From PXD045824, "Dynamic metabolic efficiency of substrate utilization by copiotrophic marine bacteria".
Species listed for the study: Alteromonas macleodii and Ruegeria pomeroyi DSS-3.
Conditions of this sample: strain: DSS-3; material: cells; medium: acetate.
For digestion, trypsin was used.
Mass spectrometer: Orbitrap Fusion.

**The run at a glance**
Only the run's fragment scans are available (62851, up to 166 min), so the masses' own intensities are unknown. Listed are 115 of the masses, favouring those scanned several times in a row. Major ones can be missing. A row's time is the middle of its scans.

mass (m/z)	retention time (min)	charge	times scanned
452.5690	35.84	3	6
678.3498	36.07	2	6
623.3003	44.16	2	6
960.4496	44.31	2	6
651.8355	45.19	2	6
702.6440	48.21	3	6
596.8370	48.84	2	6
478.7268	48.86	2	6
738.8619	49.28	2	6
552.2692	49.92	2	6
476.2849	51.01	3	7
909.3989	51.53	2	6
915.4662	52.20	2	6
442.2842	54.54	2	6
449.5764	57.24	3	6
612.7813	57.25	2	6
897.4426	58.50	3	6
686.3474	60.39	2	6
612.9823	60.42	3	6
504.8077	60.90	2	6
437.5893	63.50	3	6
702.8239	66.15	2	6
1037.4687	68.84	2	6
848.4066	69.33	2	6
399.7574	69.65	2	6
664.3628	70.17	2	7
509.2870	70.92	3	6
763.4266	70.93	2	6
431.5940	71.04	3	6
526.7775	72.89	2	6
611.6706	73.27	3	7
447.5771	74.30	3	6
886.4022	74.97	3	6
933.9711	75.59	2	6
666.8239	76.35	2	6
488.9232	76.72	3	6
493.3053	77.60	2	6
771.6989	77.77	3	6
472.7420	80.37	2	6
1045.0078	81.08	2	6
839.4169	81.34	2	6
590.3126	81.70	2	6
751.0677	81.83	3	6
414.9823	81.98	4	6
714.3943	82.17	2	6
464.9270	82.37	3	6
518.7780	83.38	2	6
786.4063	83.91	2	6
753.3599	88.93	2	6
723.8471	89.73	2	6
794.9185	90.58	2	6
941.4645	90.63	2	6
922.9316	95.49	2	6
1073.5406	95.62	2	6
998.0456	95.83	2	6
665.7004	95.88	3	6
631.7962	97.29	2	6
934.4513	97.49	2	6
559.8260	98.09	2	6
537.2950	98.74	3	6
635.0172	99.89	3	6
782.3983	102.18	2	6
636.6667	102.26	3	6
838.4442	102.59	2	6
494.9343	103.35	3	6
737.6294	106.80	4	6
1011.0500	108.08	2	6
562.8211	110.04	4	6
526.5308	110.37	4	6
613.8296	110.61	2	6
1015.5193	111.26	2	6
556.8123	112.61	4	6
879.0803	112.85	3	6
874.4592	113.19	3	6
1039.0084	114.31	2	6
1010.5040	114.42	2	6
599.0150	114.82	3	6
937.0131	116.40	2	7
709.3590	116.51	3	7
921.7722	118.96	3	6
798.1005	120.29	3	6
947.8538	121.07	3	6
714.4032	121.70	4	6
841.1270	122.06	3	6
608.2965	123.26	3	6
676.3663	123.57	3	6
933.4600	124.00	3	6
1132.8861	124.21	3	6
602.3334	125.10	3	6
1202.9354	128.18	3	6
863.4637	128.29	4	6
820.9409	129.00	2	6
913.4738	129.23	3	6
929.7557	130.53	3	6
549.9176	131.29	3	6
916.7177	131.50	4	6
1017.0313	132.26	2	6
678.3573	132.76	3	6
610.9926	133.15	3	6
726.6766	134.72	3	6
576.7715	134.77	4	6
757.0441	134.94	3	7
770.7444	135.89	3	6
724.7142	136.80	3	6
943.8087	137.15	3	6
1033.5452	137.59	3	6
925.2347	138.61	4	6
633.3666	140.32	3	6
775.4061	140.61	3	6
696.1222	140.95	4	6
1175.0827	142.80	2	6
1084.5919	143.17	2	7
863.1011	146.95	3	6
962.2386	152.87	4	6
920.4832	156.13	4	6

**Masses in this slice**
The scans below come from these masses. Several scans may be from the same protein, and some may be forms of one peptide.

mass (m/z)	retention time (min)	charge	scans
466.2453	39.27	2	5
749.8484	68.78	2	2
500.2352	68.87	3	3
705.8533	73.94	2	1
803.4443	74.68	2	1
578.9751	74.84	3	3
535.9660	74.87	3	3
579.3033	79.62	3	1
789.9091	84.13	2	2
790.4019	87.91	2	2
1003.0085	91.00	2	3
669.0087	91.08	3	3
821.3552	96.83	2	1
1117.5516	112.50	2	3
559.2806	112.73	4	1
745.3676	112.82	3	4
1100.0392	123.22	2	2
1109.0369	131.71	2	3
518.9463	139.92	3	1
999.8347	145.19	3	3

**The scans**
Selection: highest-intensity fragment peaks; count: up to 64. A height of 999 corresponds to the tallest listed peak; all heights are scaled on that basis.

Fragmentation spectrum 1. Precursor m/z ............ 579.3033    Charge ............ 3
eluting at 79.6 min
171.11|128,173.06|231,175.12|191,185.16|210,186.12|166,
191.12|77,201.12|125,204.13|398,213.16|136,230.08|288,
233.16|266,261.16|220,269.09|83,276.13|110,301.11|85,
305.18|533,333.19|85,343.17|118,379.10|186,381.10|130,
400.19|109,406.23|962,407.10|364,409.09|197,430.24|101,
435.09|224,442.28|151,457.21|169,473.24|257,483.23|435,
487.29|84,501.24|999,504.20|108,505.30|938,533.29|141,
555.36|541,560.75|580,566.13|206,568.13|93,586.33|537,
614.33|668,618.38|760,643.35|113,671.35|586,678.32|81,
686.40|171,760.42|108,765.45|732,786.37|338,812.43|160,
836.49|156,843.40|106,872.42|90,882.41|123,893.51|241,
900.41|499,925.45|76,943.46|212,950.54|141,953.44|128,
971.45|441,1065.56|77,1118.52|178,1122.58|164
Ions assigned: {"171.11": "int(LG)", "173.06": "int(GN(+0.98))", "185.16": "int(LV-CO)", "186.12": "y2-H2O", "201.12": "int(VT)", "204.13": "y2", "213.16": "int(LV)", "230.08": "int(GN(+0.98)G)", "233.16": "int(FL-CO)", "261.16": "int(FL)", "276.13": "int(GAF)", "301.11": "int(N(+0.98)GGA)", "305.18": "y3", "343.17": "b3", "400.19": "b4", "406.23": "y4", "473.24": "a5", "483.23": "b5-H2O", "487.29": "y5-H2O", "501.24": "b5", "505.30": "y5", "586.33": "a6", "614.33": "b6", "618.38": "y6", "643.35": "a7", "671.35": "b7", "765.45": "y7", "786.37": "b8", "836.49": "y8", "843.40": "b9", "872.42": "a10", "882.41": "b10-H2O", "893.51": "y9", "900.41": "b10", "943.46": "a11", "953.44": "b11-H2O", "971.45": "b11", "1065.56": "y11", "1118.52": "b12", "1122.58": "y12"}
Suggested sequence: RGEGTLGN(+0.98)GGAFLVTTGK [high, 99%]

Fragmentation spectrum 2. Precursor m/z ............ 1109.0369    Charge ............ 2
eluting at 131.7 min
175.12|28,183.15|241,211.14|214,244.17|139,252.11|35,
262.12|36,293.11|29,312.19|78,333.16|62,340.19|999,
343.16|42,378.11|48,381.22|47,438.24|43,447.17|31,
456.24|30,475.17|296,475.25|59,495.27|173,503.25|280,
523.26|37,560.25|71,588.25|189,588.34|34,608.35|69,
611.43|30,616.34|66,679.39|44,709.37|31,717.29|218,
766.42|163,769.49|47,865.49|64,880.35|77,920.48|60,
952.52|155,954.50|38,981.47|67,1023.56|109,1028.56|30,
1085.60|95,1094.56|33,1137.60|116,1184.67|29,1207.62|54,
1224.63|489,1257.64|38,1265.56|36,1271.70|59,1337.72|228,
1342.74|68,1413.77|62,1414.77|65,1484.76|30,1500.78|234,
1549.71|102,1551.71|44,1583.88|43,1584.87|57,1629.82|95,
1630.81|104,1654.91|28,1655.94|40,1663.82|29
Ions assigned: {"183.15": "int(PL-CO)", "211.14": "int(PL)", "244.17": "y2", "252.11": "int(GGH)", "293.11": "int(EY)", "340.19": "int(PLE)", "378.11": "b3", "381.22": "y3", "438.24": "y4", "447.17": "a4", "475.17": "b4", "495.27": "y5", "503.25": "int(YPLE)", "560.25": "a5", "588.25": "b5", "608.35": "y6", "616.34": "int(PLEYI)", "679.39": "y7", "717.29": "b6", "766.42": "y8", "865.49": "y9", "880.35": "b7", "920.48": "y18++", "952.52": "y10", "1023.56": "y11", "1137.60": "y12", "1207.62": "y13-NH3", "1224.63": "y13", "1265.56": "b11", "1337.72": "y14", "1500.78": "y15", "1629.82": "y16", "1630.81": "y16 isotope"}
Suggested sequence: C(+39.99)AYPLEYISNASVSALGGHPK [medium, 70%]

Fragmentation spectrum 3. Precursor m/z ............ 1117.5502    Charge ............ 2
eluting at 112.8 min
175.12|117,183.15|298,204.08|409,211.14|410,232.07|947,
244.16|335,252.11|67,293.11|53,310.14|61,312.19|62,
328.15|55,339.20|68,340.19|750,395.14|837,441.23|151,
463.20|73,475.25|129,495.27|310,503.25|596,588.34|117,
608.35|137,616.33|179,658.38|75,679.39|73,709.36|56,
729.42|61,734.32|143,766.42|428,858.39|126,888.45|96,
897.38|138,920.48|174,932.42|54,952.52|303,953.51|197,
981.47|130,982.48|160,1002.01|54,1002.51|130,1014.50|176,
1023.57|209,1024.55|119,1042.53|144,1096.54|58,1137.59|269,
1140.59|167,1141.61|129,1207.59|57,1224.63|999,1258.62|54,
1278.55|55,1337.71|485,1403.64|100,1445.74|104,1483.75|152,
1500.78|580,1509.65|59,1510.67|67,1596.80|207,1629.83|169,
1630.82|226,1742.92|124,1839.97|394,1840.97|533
Ions assigned: {"183.15": "int(PL-CO)", "204.08": "a2", "211.14": "int(PL)", "232.07": "b2", "244.16": "y2", "252.11": "int(GGH)", "293.11": "int(EY)", "340.19": "int(PLE)", "395.14": "b3", "495.27": "y5", "503.25": "int(YPLE)", "608.35": "y6", "616.33": "int(PLEYI)", "679.39": "y7", "734.32": "b6", "766.42": "y8", "897.38": "b7", "920.48": "y18++", "952.52": "y10", "1002.01": "y19++", "1023.57": "y11", "1137.59": "y12", "1207.59": "y13-NH3", "1224.63": "y13", "1337.71": "y14", "1483.75": "y15-NH3", "1500.78": "y15", "1629.83": "y16", "1630.82": "y16 isotope", "1742.92": "y17", "1839.97": "y18", "1840.97": "y18 isotope"}
Suggested sequence: C(+57.02)AYPLEYISNASVSALGGHPK [high, 99%]

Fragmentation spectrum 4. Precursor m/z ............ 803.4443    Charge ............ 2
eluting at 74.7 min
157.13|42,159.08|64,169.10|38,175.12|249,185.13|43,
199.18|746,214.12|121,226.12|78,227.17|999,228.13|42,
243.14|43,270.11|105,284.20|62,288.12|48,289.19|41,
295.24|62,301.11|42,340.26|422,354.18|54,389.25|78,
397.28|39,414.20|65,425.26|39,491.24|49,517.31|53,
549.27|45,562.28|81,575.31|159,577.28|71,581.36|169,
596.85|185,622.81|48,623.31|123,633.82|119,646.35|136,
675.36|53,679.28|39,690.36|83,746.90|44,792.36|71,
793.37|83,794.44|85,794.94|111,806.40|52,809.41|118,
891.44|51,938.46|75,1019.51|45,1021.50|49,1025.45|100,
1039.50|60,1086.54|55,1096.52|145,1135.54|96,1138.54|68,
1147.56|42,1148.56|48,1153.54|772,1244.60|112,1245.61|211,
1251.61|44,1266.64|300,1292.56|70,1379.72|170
Ions assigned: {"159.08": "int(GT)", "199.18": "a2", "227.17": "b2", "228.13": "int(IGG)", "243.14": "int(NK)", "270.11": "int(GTE-H2O)", "284.20": "int(LIG)", "288.12": "int(GTE)", "301.11": "int(GEN)", "340.26": "b3", "389.25": "y3", "397.28": "int(ILIG)", "575.31": "y5", "577.28": "y11++", "633.82": "y12++", "646.35": "y6", "690.36": "y13++", "746.90": "y14++", "794.44": "prec-H2O++", "794.94": "prec-NH3++", "809.41": "y7", "938.46": "y8", "1039.50": "y9", "1096.52": "y10", "1135.54": "y11-H2O", "1153.54": "y11", "1266.64": "y12", "1379.72": "y13"}
Suggested sequence: LILIGGTEYAGENKK [high, 99%]
Probable co-eluting peptide: VNVDENQMIAGQMR (2+, m/z 802.88): y1 175.12, b2 214.12, y4 491.24, y5 562.28, y6 675.36, y7 806.40

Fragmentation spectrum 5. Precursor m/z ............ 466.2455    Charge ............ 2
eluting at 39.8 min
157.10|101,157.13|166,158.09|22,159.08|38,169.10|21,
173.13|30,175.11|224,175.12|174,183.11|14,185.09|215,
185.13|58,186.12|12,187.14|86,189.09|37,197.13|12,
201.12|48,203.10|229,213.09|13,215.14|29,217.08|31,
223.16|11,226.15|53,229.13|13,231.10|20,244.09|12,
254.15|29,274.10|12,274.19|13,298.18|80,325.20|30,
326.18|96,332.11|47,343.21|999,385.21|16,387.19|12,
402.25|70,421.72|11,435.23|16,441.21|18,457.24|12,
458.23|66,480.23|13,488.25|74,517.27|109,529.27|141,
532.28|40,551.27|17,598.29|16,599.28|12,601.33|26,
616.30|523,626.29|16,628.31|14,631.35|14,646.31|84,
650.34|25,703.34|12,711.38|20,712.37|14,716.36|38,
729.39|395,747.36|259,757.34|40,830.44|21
Ions assigned: {"158.09": "y1-NH3", "159.08": "int(SA)", "169.10": "int(PA)", "173.13": "int(LS-CO)", "175.11": "a2", "175.12": "y1", "183.11": "int(LS-H2O)", "185.09": "b2-H2O", "187.14": "int(TL-CO)", "197.13": "int(TL-H2O)", "201.12": "int(LS)", "203.10": "b2", "213.09": "int(DP)", "215.14": "int(TL)", "229.13": "y2-NH3", "274.10": "int(SAD)", "298.18": "b3-H2O", "325.20": "y3-H2O", "326.18": "y3-NH3", "343.21": "y3", "387.19": "int(LSAD)", "441.21": "y4-NH3", "457.24": "prec-H2O++", "458.23": "y4", "529.27": "y5", "598.29": "y6-H2O", "599.28": "y6-NH3", "616.30": "y6", "711.38": "y7-H2O", "712.37": "y7-NH3", "729.39": "y7", "830.44": "y8"}
Suggested sequence: TTLSADPAR [high, 99%]
Probable co-eluting peptide: SEDLPTDR (2+, m/z 466.72): b2 217.08, b3 332.11, y4 488.25, y5 601.33, y6 716.36

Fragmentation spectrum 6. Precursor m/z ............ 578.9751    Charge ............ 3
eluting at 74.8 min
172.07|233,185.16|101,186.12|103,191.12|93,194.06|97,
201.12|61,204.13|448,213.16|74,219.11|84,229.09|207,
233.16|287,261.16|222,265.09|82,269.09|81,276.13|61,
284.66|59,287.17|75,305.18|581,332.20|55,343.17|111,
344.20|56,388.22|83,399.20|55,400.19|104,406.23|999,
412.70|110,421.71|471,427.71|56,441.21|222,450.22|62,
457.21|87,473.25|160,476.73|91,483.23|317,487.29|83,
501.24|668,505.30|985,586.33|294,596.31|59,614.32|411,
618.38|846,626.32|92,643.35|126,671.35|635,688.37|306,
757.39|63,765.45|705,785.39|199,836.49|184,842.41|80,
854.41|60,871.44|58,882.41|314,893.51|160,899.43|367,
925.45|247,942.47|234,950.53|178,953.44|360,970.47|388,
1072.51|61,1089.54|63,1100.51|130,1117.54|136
Against scan 1, the neutral mass is about 0.98 Da lighter. The peaks in common include that scan's y2, y3, y4, y5, y6, y7, y8 and y9. Moved by the same mass: that scan's b8 to 785.39, b9 to 842.41, b10 to 899.43, b11 to 970.47, b12 to 1117.54.
Ions assigned: {"172.07": "int(GN)", "185.16": "int(LV-CO)", "186.12": "y2-H2O", "191.12": "int(AF-CO)", "201.12": "int(VT)", "204.13": "y2", "213.16": "int(LV)", "219.11": "int(AF)", "229.09": "int(GNG)", "233.16": "int(FL-CO)", "261.16": "int(FL)", "276.13": "int(GAF)", "287.17": "y3-H2O", "305.18": "y3", "332.20": "int(AFL)", "343.17": "b3", "388.22": "y4-H2O", "400.19": "b4", "406.23": "y4", "412.70": "b9-H2O++", "421.71": "b9++", "441.21": "b10-H2O++", "450.22": "b10++", "473.25": "a5", "476.73": "b11-H2O++", "483.23": "b5-H2O", "487.29": "y5-H2O", "501.24": "b5", "505.30": "y5", "586.33": "a6", "596.31": "b6-H2O", "614.32": "b6", "618.38": "y6", "643.35": "a7", "671.35": "b7", "757.39": "b16-H2O++", "765.45": "y7", "785.39": "b8", "836.49": "y8", "842.41": "b9", "871.44": "a10", "882.41": "b10-NH3", "893.51": "y9", "899.43": "b10", "942.47": "a11", "950.53": "y10", "953.44": "b11-NH3", "970.47": "b11", "1089.54": "a12", "1100.51": "b12-NH3", "1117.54": "b12"}
Suggested sequence: RGEGTLGNGGAFLVTTGK [high, 99%]

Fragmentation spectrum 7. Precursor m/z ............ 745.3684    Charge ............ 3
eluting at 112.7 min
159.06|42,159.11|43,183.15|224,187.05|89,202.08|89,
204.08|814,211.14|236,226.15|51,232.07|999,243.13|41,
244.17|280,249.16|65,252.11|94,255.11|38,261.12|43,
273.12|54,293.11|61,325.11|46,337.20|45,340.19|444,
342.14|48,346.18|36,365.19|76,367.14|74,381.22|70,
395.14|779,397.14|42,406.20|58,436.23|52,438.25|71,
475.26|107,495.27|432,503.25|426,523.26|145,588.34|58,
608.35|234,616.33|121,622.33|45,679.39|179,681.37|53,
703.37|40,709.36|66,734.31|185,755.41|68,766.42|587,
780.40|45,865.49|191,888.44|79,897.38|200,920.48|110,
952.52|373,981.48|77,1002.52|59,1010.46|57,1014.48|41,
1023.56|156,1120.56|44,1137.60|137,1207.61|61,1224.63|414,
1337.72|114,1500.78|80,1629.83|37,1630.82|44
The same neutral mass as scan 3, in a different charge state and at about the same time. Shared peaks include scan 3's y10, y11, y12, y13, y14, y15, y16 and y18++.
Ions assigned: {"183.15": "int(PL-CO)", "202.08": "int(SN)", "204.08": "a2", "211.14": "int(PL)", "226.15": "y2-H2O", "232.07": "b2", "243.13": "int(LE)", "244.17": "y2", "252.11": "int(GGH)", "255.11": "int(SNA-H2O)", "261.12": "int(YP)", "273.12": "int(SNA)", "293.11": "int(EY)", "340.19": "int(PLE)", "365.19": "int(LGGH)", "367.14": "a3", "381.22": "y3", "395.14": "b3", "406.20": "int(LEY)", "438.25": "y4", "495.27": "y5", "503.25": "int(YPLE)", "608.35": "y6", "616.33": "int(PLEYI)", "679.39": "y7", "703.37": "int(PLEYIS)", "734.31": "b6", "766.42": "y8", "865.49": "y9", "897.38": "b7", "920.48": "y18++", "952.52": "y10", "1010.46": "b8", "1023.56": "y11", "1137.60": "y12", "1207.61": "y13-NH3", "1224.63": "y13", "1337.72": "y14", "1500.78": "y15", "1629.83": "y16", "1630.82": "y16 isotope"}
Suggested sequence: C(+57.02)AYPLEYISNASVSALGGHPK [high, 99%]

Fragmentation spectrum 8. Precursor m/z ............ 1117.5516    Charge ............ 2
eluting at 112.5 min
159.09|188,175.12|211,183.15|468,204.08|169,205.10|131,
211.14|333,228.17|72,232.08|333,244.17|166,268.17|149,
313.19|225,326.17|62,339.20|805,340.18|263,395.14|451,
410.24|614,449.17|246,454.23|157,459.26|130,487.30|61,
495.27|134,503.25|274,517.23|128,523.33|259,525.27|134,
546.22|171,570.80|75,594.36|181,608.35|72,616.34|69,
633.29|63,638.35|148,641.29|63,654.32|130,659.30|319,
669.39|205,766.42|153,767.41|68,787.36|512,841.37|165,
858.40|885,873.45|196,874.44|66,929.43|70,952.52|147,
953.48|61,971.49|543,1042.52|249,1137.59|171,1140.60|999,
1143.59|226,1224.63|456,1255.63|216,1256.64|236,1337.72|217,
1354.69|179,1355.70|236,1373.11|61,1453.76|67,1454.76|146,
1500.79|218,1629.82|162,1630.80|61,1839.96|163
The same precursor as scan 3 and at about the same time. Recurring here: that scan's y8, y10, y12, y13, y14, y15, y16 and y18.
Ions assigned: {"204.08": "a2", "232.08": "b2", "244.17": "y2", "340.18": "int(PLE)", "395.14": "b3", "495.27": "y5", "503.25": "int(YPLE)", "608.35": "y6", "616.34": "int(PLEYI)", "766.42": "y8", "952.52": "y10", "1137.59": "y12", "1224.63": "y13", "1337.72": "y14", "1500.79": "y15", "1629.82": "y16", "1839.96": "y18"}
Suggested sequence: C(+57.02)AYPLEYISNASVSALGGHPK [high, 99%]

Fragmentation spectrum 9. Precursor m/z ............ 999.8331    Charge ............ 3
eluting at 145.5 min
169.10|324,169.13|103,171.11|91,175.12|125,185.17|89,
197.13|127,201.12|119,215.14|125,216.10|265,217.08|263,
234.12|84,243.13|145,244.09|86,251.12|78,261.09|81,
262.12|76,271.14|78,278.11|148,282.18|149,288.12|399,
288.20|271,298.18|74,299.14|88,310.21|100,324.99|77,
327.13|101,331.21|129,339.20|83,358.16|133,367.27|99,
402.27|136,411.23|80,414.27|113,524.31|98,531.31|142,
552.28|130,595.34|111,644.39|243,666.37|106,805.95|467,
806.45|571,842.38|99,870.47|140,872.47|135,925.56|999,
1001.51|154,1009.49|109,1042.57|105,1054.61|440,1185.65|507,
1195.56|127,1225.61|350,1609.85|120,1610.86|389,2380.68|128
Ions assigned: {"215.14": "a2", "243.13": "b2", "271.14": "int(GNV)", "282.18": "int(PAL)", "358.16": "b3", "402.27": "y4", "524.31": "int(PALIE)", "531.31": "y5", "595.34": "int(PALIEA)", "644.39": "y6", "842.38": "b8", "925.56": "y9", "1054.61": "y10", "1185.65": "y11", "1225.61": "b12", "1609.85": "y14"}
Suggested sequence: LEDQGIEGLGNVYYNFMEPALIEAALK [fairly high, 90%]

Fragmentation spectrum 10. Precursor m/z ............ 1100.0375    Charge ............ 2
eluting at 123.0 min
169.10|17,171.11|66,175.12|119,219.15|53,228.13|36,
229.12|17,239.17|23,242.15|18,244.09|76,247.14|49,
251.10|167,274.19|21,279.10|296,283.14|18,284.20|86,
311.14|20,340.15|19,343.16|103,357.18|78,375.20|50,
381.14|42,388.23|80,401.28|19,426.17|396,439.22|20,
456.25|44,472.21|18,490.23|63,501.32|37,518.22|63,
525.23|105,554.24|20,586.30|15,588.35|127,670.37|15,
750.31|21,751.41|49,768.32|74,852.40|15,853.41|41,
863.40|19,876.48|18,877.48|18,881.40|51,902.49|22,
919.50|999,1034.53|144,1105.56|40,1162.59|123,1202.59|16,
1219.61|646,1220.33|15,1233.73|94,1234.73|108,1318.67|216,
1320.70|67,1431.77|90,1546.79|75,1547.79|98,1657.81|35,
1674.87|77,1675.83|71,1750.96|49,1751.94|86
Ions assigned: {"169.10": "int(PA)", "175.12": "y1", "219.15": "int(FV-CO)", "228.13": "int(VQ)", "229.12": "int(DL)", "244.09": "int(QD)", "247.14": "int(FV)", "251.10": "a2", "274.19": "y2", "279.10": "b2", "283.14": "int(YF-CO)", "311.14": "int(YF)", "343.16": "int(VQD)", "357.18": "int(QDL)", "375.20": "int(FVQ)", "388.23": "y3", "426.17": "b3", "456.25": "int(VQDL)", "490.23": "int(FVQD)", "501.32": "y4", "525.23": "b4", "588.35": "y5", "750.31": "b6-H2O", "751.41": "y6", "768.32": "b6", "853.41": "a7", "863.40": "b7-H2O", "881.40": "b7", "919.50": "y8", "1034.53": "y9", "1105.56": "y10", "1162.59": "y11", "1202.59": "y12-NH3", "1219.61": "y12", "1318.67": "y13", "1431.77": "y14", "1546.79": "y15", "1547.79": "y15 isotope", "1657.81": "y16-NH3"}
Suggested sequence: DYFVQDLVGGADPAYSINVR [high, 99%]

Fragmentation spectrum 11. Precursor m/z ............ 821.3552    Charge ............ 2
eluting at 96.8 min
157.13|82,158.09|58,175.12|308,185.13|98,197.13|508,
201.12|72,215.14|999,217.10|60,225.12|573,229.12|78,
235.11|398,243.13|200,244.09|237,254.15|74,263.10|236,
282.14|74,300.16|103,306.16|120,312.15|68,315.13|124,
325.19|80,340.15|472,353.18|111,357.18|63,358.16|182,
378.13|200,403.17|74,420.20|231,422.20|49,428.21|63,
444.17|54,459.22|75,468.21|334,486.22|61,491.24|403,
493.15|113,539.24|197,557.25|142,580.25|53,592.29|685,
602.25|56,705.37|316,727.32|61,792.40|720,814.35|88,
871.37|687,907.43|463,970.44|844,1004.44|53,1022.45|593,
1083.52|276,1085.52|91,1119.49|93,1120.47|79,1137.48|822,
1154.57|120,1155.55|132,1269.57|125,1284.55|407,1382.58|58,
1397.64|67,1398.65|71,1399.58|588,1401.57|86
Ions assigned: {"158.09": "y1-NH3", "175.12": "y1", "201.12": "int(SL)", "215.14": "a2", "225.12": "b2-H2O", "229.12": "int(LD)", "235.11": "int(DF-CO)", "243.13": "b2", "263.10": "int(DF)", "306.16": "y2", "340.15": "b3-H2O", "358.16": "b3", "378.13": "int(DFD)", "403.17": "y3-NH3", "420.20": "y3", "491.24": "y4", "493.15": "int(DFDD)", "592.29": "y5", "602.25": "b5-H2O", "705.37": "y6", "792.40": "y7", "907.43": "y8", "1004.44": "y9-H2O", "1022.45": "y9", "1137.48": "y10", "1284.55": "y11", "1399.58": "y12"}
Suggested sequence: ELDFDDDSLTANMR [high, 99%]
Probable co-eluting peptide: ELGADAIVGSFC(+57.02)GTSR (2+, m/z 820.39): b3 300.16, b5 486.22, b6 557.25, y5 580.25, y6 727.32, y7 814.35, y8 871.37, y9 970.44, y10 1083.52, y11 1154.57, y14 1397.64

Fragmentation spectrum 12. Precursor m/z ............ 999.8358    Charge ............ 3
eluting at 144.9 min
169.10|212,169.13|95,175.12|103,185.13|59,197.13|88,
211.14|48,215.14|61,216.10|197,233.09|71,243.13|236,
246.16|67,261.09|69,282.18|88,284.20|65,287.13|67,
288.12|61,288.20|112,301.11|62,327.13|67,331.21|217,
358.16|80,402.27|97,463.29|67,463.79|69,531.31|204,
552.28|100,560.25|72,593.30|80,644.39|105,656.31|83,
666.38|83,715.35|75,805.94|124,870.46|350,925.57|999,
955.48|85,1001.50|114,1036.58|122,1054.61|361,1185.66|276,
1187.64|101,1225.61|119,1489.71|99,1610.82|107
The same precursor as scan 9. Recurring here: that scan's b3, b12, y4, y5, y6, y9, y10 and y11.
Ions assigned: {"169.10": "int(PA)", "185.13": "int(AL)", "215.14": "a2", "233.09": "int(ME-CO)", "243.13": "b2", "261.09": "int(ME)", "282.18": "int(PAL)", "301.11": "int(DQG)", "327.13": "int(YY)", "358.16": "b3", "402.27": "y4", "463.29": "y9++", "463.79": "y9++ isotope", "531.31": "y5", "644.39": "y6", "656.31": "b6", "925.57": "y9", "955.48": "b9", "1054.61": "y10", "1185.66": "y11", "1225.61": "b12"}
Suggested sequence: LEDQGIEGLGNVYYNFMEPALIEAALK [fairly high, 90%]

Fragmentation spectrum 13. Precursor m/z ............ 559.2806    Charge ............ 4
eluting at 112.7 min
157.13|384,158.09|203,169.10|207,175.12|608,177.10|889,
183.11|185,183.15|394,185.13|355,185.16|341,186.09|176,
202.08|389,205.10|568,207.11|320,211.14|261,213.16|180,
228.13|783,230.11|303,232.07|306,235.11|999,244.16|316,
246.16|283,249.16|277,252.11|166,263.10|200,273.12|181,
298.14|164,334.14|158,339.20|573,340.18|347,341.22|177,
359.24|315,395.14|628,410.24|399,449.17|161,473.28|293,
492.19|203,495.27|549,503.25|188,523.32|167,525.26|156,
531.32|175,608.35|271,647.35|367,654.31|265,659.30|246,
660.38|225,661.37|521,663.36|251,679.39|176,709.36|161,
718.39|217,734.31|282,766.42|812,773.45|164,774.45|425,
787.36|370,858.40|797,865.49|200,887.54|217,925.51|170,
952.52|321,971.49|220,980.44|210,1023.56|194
Same neutral mass as scan 8, in a different charge state and at about the same time. Recurring here: scan 8's b2, b3, y2, y5, y6, y8 and y10.
Ions assigned: {"228.13": "int(LGG)", "232.07": "b2", "244.16": "y2", "252.11": "int(GGH)", "273.12": "int(SNA)", "340.18": "int(PLE)", "395.14": "b3", "492.19": "b4", "495.27": "y5", "503.25": "int(YPLE)", "608.35": "y6", "679.39": "y7", "734.31": "b6", "766.42": "y8", "865.49": "y9", "952.52": "y10", "1023.56": "y11"}
Suggested sequence: C(+57.02)AYPLEYISNASVSALGGHPK [fairly high, 90%]
Probable co-eluting peptide: GFEDPIQAIAG (2+, m/z 559.28): b2 205.10, b3 334.14, b4 449.17, b6 659.30, b7 787.36, b8 858.40

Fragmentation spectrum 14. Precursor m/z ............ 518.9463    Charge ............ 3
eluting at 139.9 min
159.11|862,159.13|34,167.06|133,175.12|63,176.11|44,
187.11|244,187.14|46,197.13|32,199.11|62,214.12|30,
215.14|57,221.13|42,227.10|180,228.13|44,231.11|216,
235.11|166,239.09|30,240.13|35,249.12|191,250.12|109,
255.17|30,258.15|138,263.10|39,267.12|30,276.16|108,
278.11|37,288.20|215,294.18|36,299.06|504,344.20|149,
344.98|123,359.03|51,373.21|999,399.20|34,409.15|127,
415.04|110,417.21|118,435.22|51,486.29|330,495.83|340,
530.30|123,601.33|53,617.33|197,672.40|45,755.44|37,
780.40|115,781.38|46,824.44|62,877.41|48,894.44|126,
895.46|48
Ions assigned: {"159.11": "a2", "187.11": "b2", "187.14": "int(TL-CO)", "197.13": "int(TL-H2O)", "199.11": "int(PE-CO)", "215.14": "int(TL)", "221.13": "int(FT-CO)", "227.10": "int(PE)", "228.13": "int(LN)", "231.11": "int(FT-H2O)", "249.12": "int(FT)", "250.12": "int(NY-CO)", "258.15": "y2-H2O", "276.16": "y2", "278.11": "int(NY)", "373.21": "y3", "409.15": "int(NYM)", "417.21": "b4-H2O", "435.22": "b4", "486.29": "y4", "530.30": "b5-H2O", "617.33": "y5", "780.40": "y6", "877.41": "y7-NH3", "894.44": "y7"}
Suggested sequence: SVFTLLNYMLPEK [high, 99%]

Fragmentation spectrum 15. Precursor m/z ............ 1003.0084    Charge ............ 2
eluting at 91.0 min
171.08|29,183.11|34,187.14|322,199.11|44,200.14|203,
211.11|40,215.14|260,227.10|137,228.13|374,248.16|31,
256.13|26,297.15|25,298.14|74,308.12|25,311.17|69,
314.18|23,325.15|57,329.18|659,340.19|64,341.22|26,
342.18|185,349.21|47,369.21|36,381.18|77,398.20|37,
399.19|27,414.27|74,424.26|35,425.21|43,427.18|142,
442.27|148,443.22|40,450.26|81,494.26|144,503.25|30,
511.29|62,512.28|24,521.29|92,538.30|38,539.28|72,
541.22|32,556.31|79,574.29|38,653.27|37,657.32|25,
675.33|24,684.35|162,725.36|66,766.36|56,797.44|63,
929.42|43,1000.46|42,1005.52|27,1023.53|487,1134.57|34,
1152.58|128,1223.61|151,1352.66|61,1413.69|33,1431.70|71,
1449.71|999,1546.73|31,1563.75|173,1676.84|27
Ions assigned: {"187.14": "a2", "199.11": "int(PE-CO)", "200.14": "int(IN-CO)", "215.14": "b2", "227.10": "int(PE)", "228.13": "int(IN)", "248.16": "y2", "298.14": "int(PEA)", "311.17": "b3-H2O", "329.18": "b3", "340.19": "int(PEI)", "341.22": "int(INL)", "342.18": "int(NLN)", "349.21": "y3", "414.27": "a4", "424.26": "b4-H2O", "427.18": "int(PEAE)", "442.27": "b4", "450.26": "y4", "503.25": "int(PEIY)", "512.28": "y9++", "521.29": "y5", "538.30": "b5-H2O", "539.28": "b5-NH3", "556.31": "b5", "574.29": "int(PEIYA)", "653.27": "int(PEAEPE)", "675.33": "int(PEIYAT)", "684.35": "y6", "725.36": "y13++", "797.44": "y7", "1005.52": "y9-H2O", "1023.53": "y9", "1134.57": "y10-H2O", "1152.58": "y10", "1223.61": "y11", "1352.66": "y12", "1431.70": "y13-H2O", "1449.71": "y13", "1546.73": "y14-NH3", "1563.75": "y14", "1676.84": "y15"}
Suggested sequence: TINLNPEAEPEIYATTTK [high, 99%]

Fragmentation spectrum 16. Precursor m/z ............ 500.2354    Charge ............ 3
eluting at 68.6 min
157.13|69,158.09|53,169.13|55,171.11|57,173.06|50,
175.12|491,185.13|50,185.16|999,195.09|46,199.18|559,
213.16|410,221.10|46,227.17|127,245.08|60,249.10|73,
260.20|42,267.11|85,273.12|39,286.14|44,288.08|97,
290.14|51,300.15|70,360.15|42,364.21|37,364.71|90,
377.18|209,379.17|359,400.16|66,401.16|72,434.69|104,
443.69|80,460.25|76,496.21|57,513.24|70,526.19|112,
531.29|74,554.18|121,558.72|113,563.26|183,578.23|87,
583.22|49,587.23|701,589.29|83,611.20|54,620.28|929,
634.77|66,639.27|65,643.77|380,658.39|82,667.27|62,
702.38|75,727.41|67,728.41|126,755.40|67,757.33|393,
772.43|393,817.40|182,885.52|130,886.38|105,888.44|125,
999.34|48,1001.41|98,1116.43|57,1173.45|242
Ions assigned: {"158.09": "y1-NH3", "171.11": "int(IG)", "173.06": "int(GD)", "175.12": "y1", "185.16": "a2", "195.09": "int(HG)", "199.18": "int(LI-CO)", "213.16": "b2", "227.17": "int(LI)", "245.08": "int(DE)", "249.10": "int(EH-H2O)", "267.11": "int(EH)", "273.12": "y2-NH3", "286.14": "int(IGD)", "288.08": "int(GDD)", "290.14": "y2", "360.15": "y3-NH3", "377.18": "y3", "379.17": "y6++", "401.16": "int(IGDD)", "434.69": "y7-H2O++", "443.69": "y7++", "558.72": "y9++", "563.26": "y4", "578.23": "y10-H2O++", "587.23": "y10++", "620.28": "y5", "634.77": "y11-H2O++", "643.77": "y11++", "757.33": "y6", "886.38": "y7", "1001.41": "y8", "1116.43": "y9", "1173.45": "y10"}
Suggested sequence: VLIGDDEHGWSDR [high, 99%]

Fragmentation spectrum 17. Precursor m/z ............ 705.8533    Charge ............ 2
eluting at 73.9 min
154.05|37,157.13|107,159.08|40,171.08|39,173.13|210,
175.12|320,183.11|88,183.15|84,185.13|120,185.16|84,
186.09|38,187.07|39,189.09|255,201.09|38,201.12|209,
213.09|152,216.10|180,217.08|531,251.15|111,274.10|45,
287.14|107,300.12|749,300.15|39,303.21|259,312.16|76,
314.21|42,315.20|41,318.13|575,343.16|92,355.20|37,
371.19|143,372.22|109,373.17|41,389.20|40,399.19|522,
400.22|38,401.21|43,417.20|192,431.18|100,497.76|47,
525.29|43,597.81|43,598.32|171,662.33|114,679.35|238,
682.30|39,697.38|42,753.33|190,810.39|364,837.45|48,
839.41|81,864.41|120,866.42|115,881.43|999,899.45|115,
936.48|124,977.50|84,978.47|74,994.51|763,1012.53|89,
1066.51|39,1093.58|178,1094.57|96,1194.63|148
Ions assigned: {"157.13": "int(IA-CO)", "173.13": "int(TV-CO)", "183.11": "int(TV-H2O)", "185.13": "int(IA)", "189.09": "a2", "201.12": "int(TV)", "217.08": "b2", "300.12": "b3-H2O", "303.21": "y2", "314.21": "int(TVI)", "318.13": "b3", "389.20": "a4", "399.19": "b4-H2O", "417.20": "b4", "497.76": "y8++", "597.81": "y10++", "662.33": "y5-NH3", "679.35": "y5", "810.39": "y6", "881.43": "y7", "977.50": "y8-NH3", "994.51": "y8", "1093.58": "y9", "1194.63": "y10"}
Suggested sequence: SETVIAMNFDRK [high, 99%]

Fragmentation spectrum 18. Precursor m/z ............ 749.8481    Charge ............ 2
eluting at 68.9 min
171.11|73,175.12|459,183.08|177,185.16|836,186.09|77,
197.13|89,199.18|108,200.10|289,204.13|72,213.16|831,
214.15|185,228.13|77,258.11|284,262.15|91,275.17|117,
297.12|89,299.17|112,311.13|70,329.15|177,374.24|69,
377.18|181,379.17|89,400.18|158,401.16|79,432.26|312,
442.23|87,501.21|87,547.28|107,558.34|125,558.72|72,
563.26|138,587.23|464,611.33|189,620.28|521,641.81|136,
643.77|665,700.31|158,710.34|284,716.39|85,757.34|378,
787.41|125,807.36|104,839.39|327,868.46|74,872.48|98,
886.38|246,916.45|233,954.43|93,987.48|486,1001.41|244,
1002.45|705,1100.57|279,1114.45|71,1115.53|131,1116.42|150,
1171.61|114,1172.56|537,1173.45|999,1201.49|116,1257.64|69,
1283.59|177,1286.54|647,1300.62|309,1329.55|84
Same neutral mass as scan 16, at another charge and at about the same time. Shared peaks include scan 16's y6, y6++, y7, y8, y9++, y10, y10++ and y11++.
Ions assigned: {"171.11": "int(IG)", "175.12": "y1", "185.16": "a2", "213.16": "b2", "377.18": "y3", "379.17": "y6++", "401.16": "int(IGDD)", "501.21": "y8++", "558.72": "y9++", "563.26": "y4", "587.23": "y10++", "620.28": "y5", "643.77": "y11++", "700.31": "y12++", "757.34": "y6", "886.38": "y7", "1001.41": "y8", "1173.45": "y10", "1286.54": "y11"}
Suggested sequence: VLIGDDEHGWSDR [high, 99%]
Probable co-eluting peptide: AQQGLYEYDAVSR (2+, m/z 750.36): b2 200.10, y2 262.15, y4 432.26, y5 547.28, y6 710.34, y7 839.39, y8 1002.45, y9 1115.53, y10 1172.56, y11 1300.62

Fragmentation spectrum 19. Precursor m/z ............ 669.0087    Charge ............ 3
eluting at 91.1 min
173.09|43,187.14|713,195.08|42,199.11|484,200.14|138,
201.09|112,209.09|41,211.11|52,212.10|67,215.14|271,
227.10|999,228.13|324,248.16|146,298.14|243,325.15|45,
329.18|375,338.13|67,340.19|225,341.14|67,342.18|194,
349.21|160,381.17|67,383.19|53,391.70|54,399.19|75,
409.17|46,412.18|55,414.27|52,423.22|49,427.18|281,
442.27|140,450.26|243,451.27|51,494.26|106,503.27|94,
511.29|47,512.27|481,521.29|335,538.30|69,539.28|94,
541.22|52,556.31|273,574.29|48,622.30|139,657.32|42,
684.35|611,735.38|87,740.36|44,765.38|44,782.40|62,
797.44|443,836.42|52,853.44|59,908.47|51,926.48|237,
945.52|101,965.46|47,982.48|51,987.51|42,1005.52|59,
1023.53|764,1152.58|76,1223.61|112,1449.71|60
The same neutral mass as scan 15, in a different charge state and at about the same time. Shared peaks include scan 15's y5, y6, y7, y9, y9++, y10, y11 and y13.
Ions assigned: {"173.09": "int(AT)", "187.14": "a2", "199.11": "int(PE-CO)", "200.14": "int(IN-CO)", "201.09": "int(EA)", "209.09": "int(PE-H2O)", "212.10": "int(NP)", "215.14": "b2", "227.10": "int(PE)", "228.13": "int(IN)", "248.16": "y2", "298.14": "int(PEA)", "329.18": "b3", "340.19": "int(PEI)", "341.14": "int(NPE)", "342.18": "int(NLN)", "349.21": "y3", "412.18": "int(NPEA)", "427.18": "int(PEAE)", "442.27": "b4", "450.26": "y4", "503.27": "y9-H2O++", "512.27": "y9++", "521.29": "y5", "538.30": "b5-H2O", "539.28": "b5-NH3", "556.31": "b5", "574.29": "int(PEIYA)", "684.35": "y6", "765.38": "b7-NH3", "782.40": "b7", "797.44": "y7", "836.42": "b8-NH3", "853.44": "b8", "908.47": "y8-H2O", "926.48": "y8", "965.46": "b9-NH3", "982.48": "b9", "1005.52": "y9-H2O", "1023.53": "y9", "1152.58": "y10", "1223.61": "y11", "1449.71": "y13"}
Suggested sequence: TINLNPEAEPEIYATTTK [high, 99%]

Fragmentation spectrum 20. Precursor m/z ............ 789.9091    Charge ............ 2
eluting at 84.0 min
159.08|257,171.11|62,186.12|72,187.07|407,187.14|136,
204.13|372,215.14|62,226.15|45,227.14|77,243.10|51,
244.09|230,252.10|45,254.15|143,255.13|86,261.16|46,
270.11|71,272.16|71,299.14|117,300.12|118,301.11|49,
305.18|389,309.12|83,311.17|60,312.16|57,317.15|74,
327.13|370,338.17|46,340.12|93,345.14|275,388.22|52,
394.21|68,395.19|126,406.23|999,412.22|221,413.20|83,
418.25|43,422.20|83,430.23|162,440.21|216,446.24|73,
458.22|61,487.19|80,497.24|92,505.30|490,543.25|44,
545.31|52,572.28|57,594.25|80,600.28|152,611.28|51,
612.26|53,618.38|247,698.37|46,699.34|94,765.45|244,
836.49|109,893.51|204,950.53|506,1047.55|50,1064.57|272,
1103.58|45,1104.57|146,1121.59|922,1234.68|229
Compared with scan 6, the neutral mass is about 156.10 Da lighter. The peaks in common include scan 6's y3, y4, y5, y6, y7, y8, y9 and y10. Moved by the same mass: scan 6's b3 to 187.07 (b2 here), b4 to 244.09 (b3 here), b5 to 345.14 (b4 here), b6 to 458.22 (b5 here).
Ions assigned: {"159.08": "a2", "171.11": "int(LG)", "186.12": "y2-H2O", "187.07": "b2", "187.14": "int(TL-CO)", "204.13": "y2", "215.14": "int(TL)", "244.09": "b3", "254.15": "int(GTL-H2O)", "261.16": "int(FL)", "272.16": "int(GTL)", "305.18": "y3", "317.15": "a4", "327.13": "b4-H2O", "345.14": "b4", "388.22": "y4-H2O", "406.23": "y4", "430.23": "a5", "440.21": "b5-H2O", "458.22": "b5", "497.24": "b6-H2O", "505.30": "y5", "611.28": "b7-H2O", "612.26": "b7-NH3", "618.38": "y6", "765.45": "y7", "836.49": "y8", "893.51": "y9", "950.53": "y10", "1047.55": "y11-NH3", "1064.57": "y11", "1103.58": "y12-H2O", "1104.57": "y12-NH3", "1121.59": "y12", "1234.68": "y13"}
Suggested sequence: GEGTLGNGGAFLVTTGK [high, 99%]

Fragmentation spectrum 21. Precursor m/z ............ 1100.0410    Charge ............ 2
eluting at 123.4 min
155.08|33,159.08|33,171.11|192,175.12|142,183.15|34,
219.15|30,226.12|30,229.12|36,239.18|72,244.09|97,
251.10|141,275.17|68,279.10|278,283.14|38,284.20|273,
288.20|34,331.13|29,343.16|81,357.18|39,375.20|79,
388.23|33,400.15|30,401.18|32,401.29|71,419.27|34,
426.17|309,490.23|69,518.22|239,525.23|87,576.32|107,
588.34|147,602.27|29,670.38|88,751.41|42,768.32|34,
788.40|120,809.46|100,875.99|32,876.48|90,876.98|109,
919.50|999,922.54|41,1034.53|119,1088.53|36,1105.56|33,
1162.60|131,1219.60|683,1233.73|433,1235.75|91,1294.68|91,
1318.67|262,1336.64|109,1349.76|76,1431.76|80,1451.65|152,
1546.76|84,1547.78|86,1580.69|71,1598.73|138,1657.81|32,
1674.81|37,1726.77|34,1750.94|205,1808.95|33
The same precursor as scan 10 and at about the same time. The peaks in common include that scan's y8, y9, y10, y11, y12, y13, y14 and y15.
Ions assigned: {"175.12": "y1", "229.12": "int(DL)", "244.09": "int(QD)", "251.10": "a2", "279.10": "b2", "343.16": "int(VQD)", "357.18": "int(QDL)", "375.20": "int(FVQ)", "388.23": "y3", "426.17": "b3", "490.23": "int(FVQD)", "525.23": "b4", "588.34": "y5", "751.41": "y6", "768.32": "b6", "919.50": "y8", "1034.53": "y9", "1088.53": "y10-NH3", "1105.56": "y10", "1162.60": "y11", "1219.60": "y12", "1318.67": "y13", "1431.76": "y14", "1546.76": "y15", "1657.81": "y16-NH3"}
Suggested sequence: DYFVQDLVGGADPAYSINVR [high, 99%]

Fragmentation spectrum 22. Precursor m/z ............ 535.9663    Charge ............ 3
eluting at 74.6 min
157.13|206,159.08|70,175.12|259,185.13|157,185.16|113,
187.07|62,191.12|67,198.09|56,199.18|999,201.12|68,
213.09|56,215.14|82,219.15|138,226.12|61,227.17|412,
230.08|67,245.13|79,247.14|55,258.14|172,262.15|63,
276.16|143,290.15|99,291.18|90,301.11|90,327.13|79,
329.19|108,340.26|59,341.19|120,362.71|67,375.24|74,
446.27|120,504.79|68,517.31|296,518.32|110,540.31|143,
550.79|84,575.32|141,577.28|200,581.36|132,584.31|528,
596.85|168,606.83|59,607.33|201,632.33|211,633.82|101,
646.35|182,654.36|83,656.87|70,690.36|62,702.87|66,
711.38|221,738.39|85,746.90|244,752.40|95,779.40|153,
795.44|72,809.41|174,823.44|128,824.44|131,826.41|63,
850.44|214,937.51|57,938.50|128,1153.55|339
The same neutral mass as scan 4, at another charge and at about the same time. Shared peaks include scan 4's y5, y6, y7, y11, y11++, y12++, y13++ and y14++.
Ions assigned: {"199.18": "a2", "227.17": "b2", "301.11": "int(GEN)", "340.26": "b3", "575.32": "y5", "577.28": "y11++", "633.82": "y12++", "646.35": "y6", "690.36": "y13++", "738.39": "y14-NH3++", "746.90": "y14++", "809.41": "y7", "1153.55": "y11"}
Suggested sequence: LILIGGTEYAGENKK [high, 99%]

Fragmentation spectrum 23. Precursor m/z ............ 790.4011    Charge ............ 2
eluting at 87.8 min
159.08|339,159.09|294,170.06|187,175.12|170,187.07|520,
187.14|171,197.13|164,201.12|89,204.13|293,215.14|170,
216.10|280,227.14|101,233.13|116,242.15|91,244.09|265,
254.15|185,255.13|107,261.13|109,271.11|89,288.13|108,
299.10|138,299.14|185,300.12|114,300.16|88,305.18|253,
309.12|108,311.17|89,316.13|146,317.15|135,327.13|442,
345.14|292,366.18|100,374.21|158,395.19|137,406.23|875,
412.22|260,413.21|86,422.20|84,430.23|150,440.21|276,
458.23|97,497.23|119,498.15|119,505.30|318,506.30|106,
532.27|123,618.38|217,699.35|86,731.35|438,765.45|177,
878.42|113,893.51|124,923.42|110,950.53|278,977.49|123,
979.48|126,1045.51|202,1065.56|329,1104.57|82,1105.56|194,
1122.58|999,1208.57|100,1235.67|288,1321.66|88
Compared with scan 20, this peptide measures about 0.98 Da heavier. Shared peaks include that scan's b5, y2, y3, y4, y6, y7, y9 and y10. Moved by the same mass: that scan's y11 to 1065.56, y12 to 1122.58, y13 to 1235.67.
Ions assigned: {"159.08": "a2", "187.07": "b2", "187.14": "int(TL-CO)", "197.13": "int(TL-H2O)", "201.12": "int(VT)", "204.13": "y2", "215.14": "int(TL)", "244.09": "b3", "305.18": "y3", "317.15": "a4", "327.13": "b4-H2O", "345.14": "b4", "406.23": "y4", "430.23": "a5", "440.21": "b5-H2O", "458.23": "b5", "497.23": "b6-H2O", "618.38": "y6", "765.45": "y7", "893.51": "y9", "950.53": "y10", "1065.56": "y11", "1104.57": "y12-H2O", "1105.56": "y12-NH3", "1122.58": "y12", "1235.67": "y13"}
Suggested sequence: GEGTLGN(+0.98)GGAFLVTTGK [high, 99%]

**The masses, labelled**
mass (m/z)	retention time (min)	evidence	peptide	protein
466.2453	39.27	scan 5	TTLSADPAR	pckA
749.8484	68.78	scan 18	VLIGDDEHGWSDR	pckA
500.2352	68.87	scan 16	VLIGDDEHGWSDR	pckA
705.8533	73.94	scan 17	SETVIAMNFDRK	pckA
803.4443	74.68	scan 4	LILIGGTEYAGENKK	pckA
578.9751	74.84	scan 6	RGEGTLGNGGAFLVTTGK	pckA
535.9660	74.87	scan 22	LILIGGTEYAGENKK	pckA
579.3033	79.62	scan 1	RGEGTLGN(+0.98)GGAFLVTTGK	pckA
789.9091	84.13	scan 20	GEGTLGNGGAFLVTTGK	pckA
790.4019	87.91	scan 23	GEGTLGN(+0.98)GGAFLVTTGK	pckA
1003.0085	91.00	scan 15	TINLNPEAEPEIYATTTK	pckA
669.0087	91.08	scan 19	TINLNPEAEPEIYATTTK	pckA
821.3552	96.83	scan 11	ELDFDDDSLTANMR	pckA
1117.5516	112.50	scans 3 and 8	C(+57.02)AYPLEYISNASVSALGGHPK	pckA
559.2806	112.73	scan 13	C(+57.02)AYPLEYISNASVSALGGHPK	pckA
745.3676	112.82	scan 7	C(+57.02)AYPLEYISNASVSALGGHPK	pckA
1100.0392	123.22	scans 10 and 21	DYFVQDLVGGADPAYSINVR	pckA
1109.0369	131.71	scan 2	C(+39.99)AYPLEYISNASVSALGGHPK (uncertain)	pckA, if the peptide is right
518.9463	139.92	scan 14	SVFTLLNYMLPEK	pckA
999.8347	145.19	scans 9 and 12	LEDQGIEGLGNVYYNFMEPALIEAALK	pckA

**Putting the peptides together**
- Scans 1, 3, 4, 5, 6, 7, 8, 9, 10, 11, 12, 13, 14, 15, 16, 17, 18, 19, 20, 21, 22 and 23: 12 peptides of Phosphoenolpyruvate carboxykinase (ATP) (pckA, Q5LVJ2). These scans cover residues 12-56, 105-124, 174-213, 244-265, 278-295 and 311-345 of its 532 residues. Scan 2 may belong here too.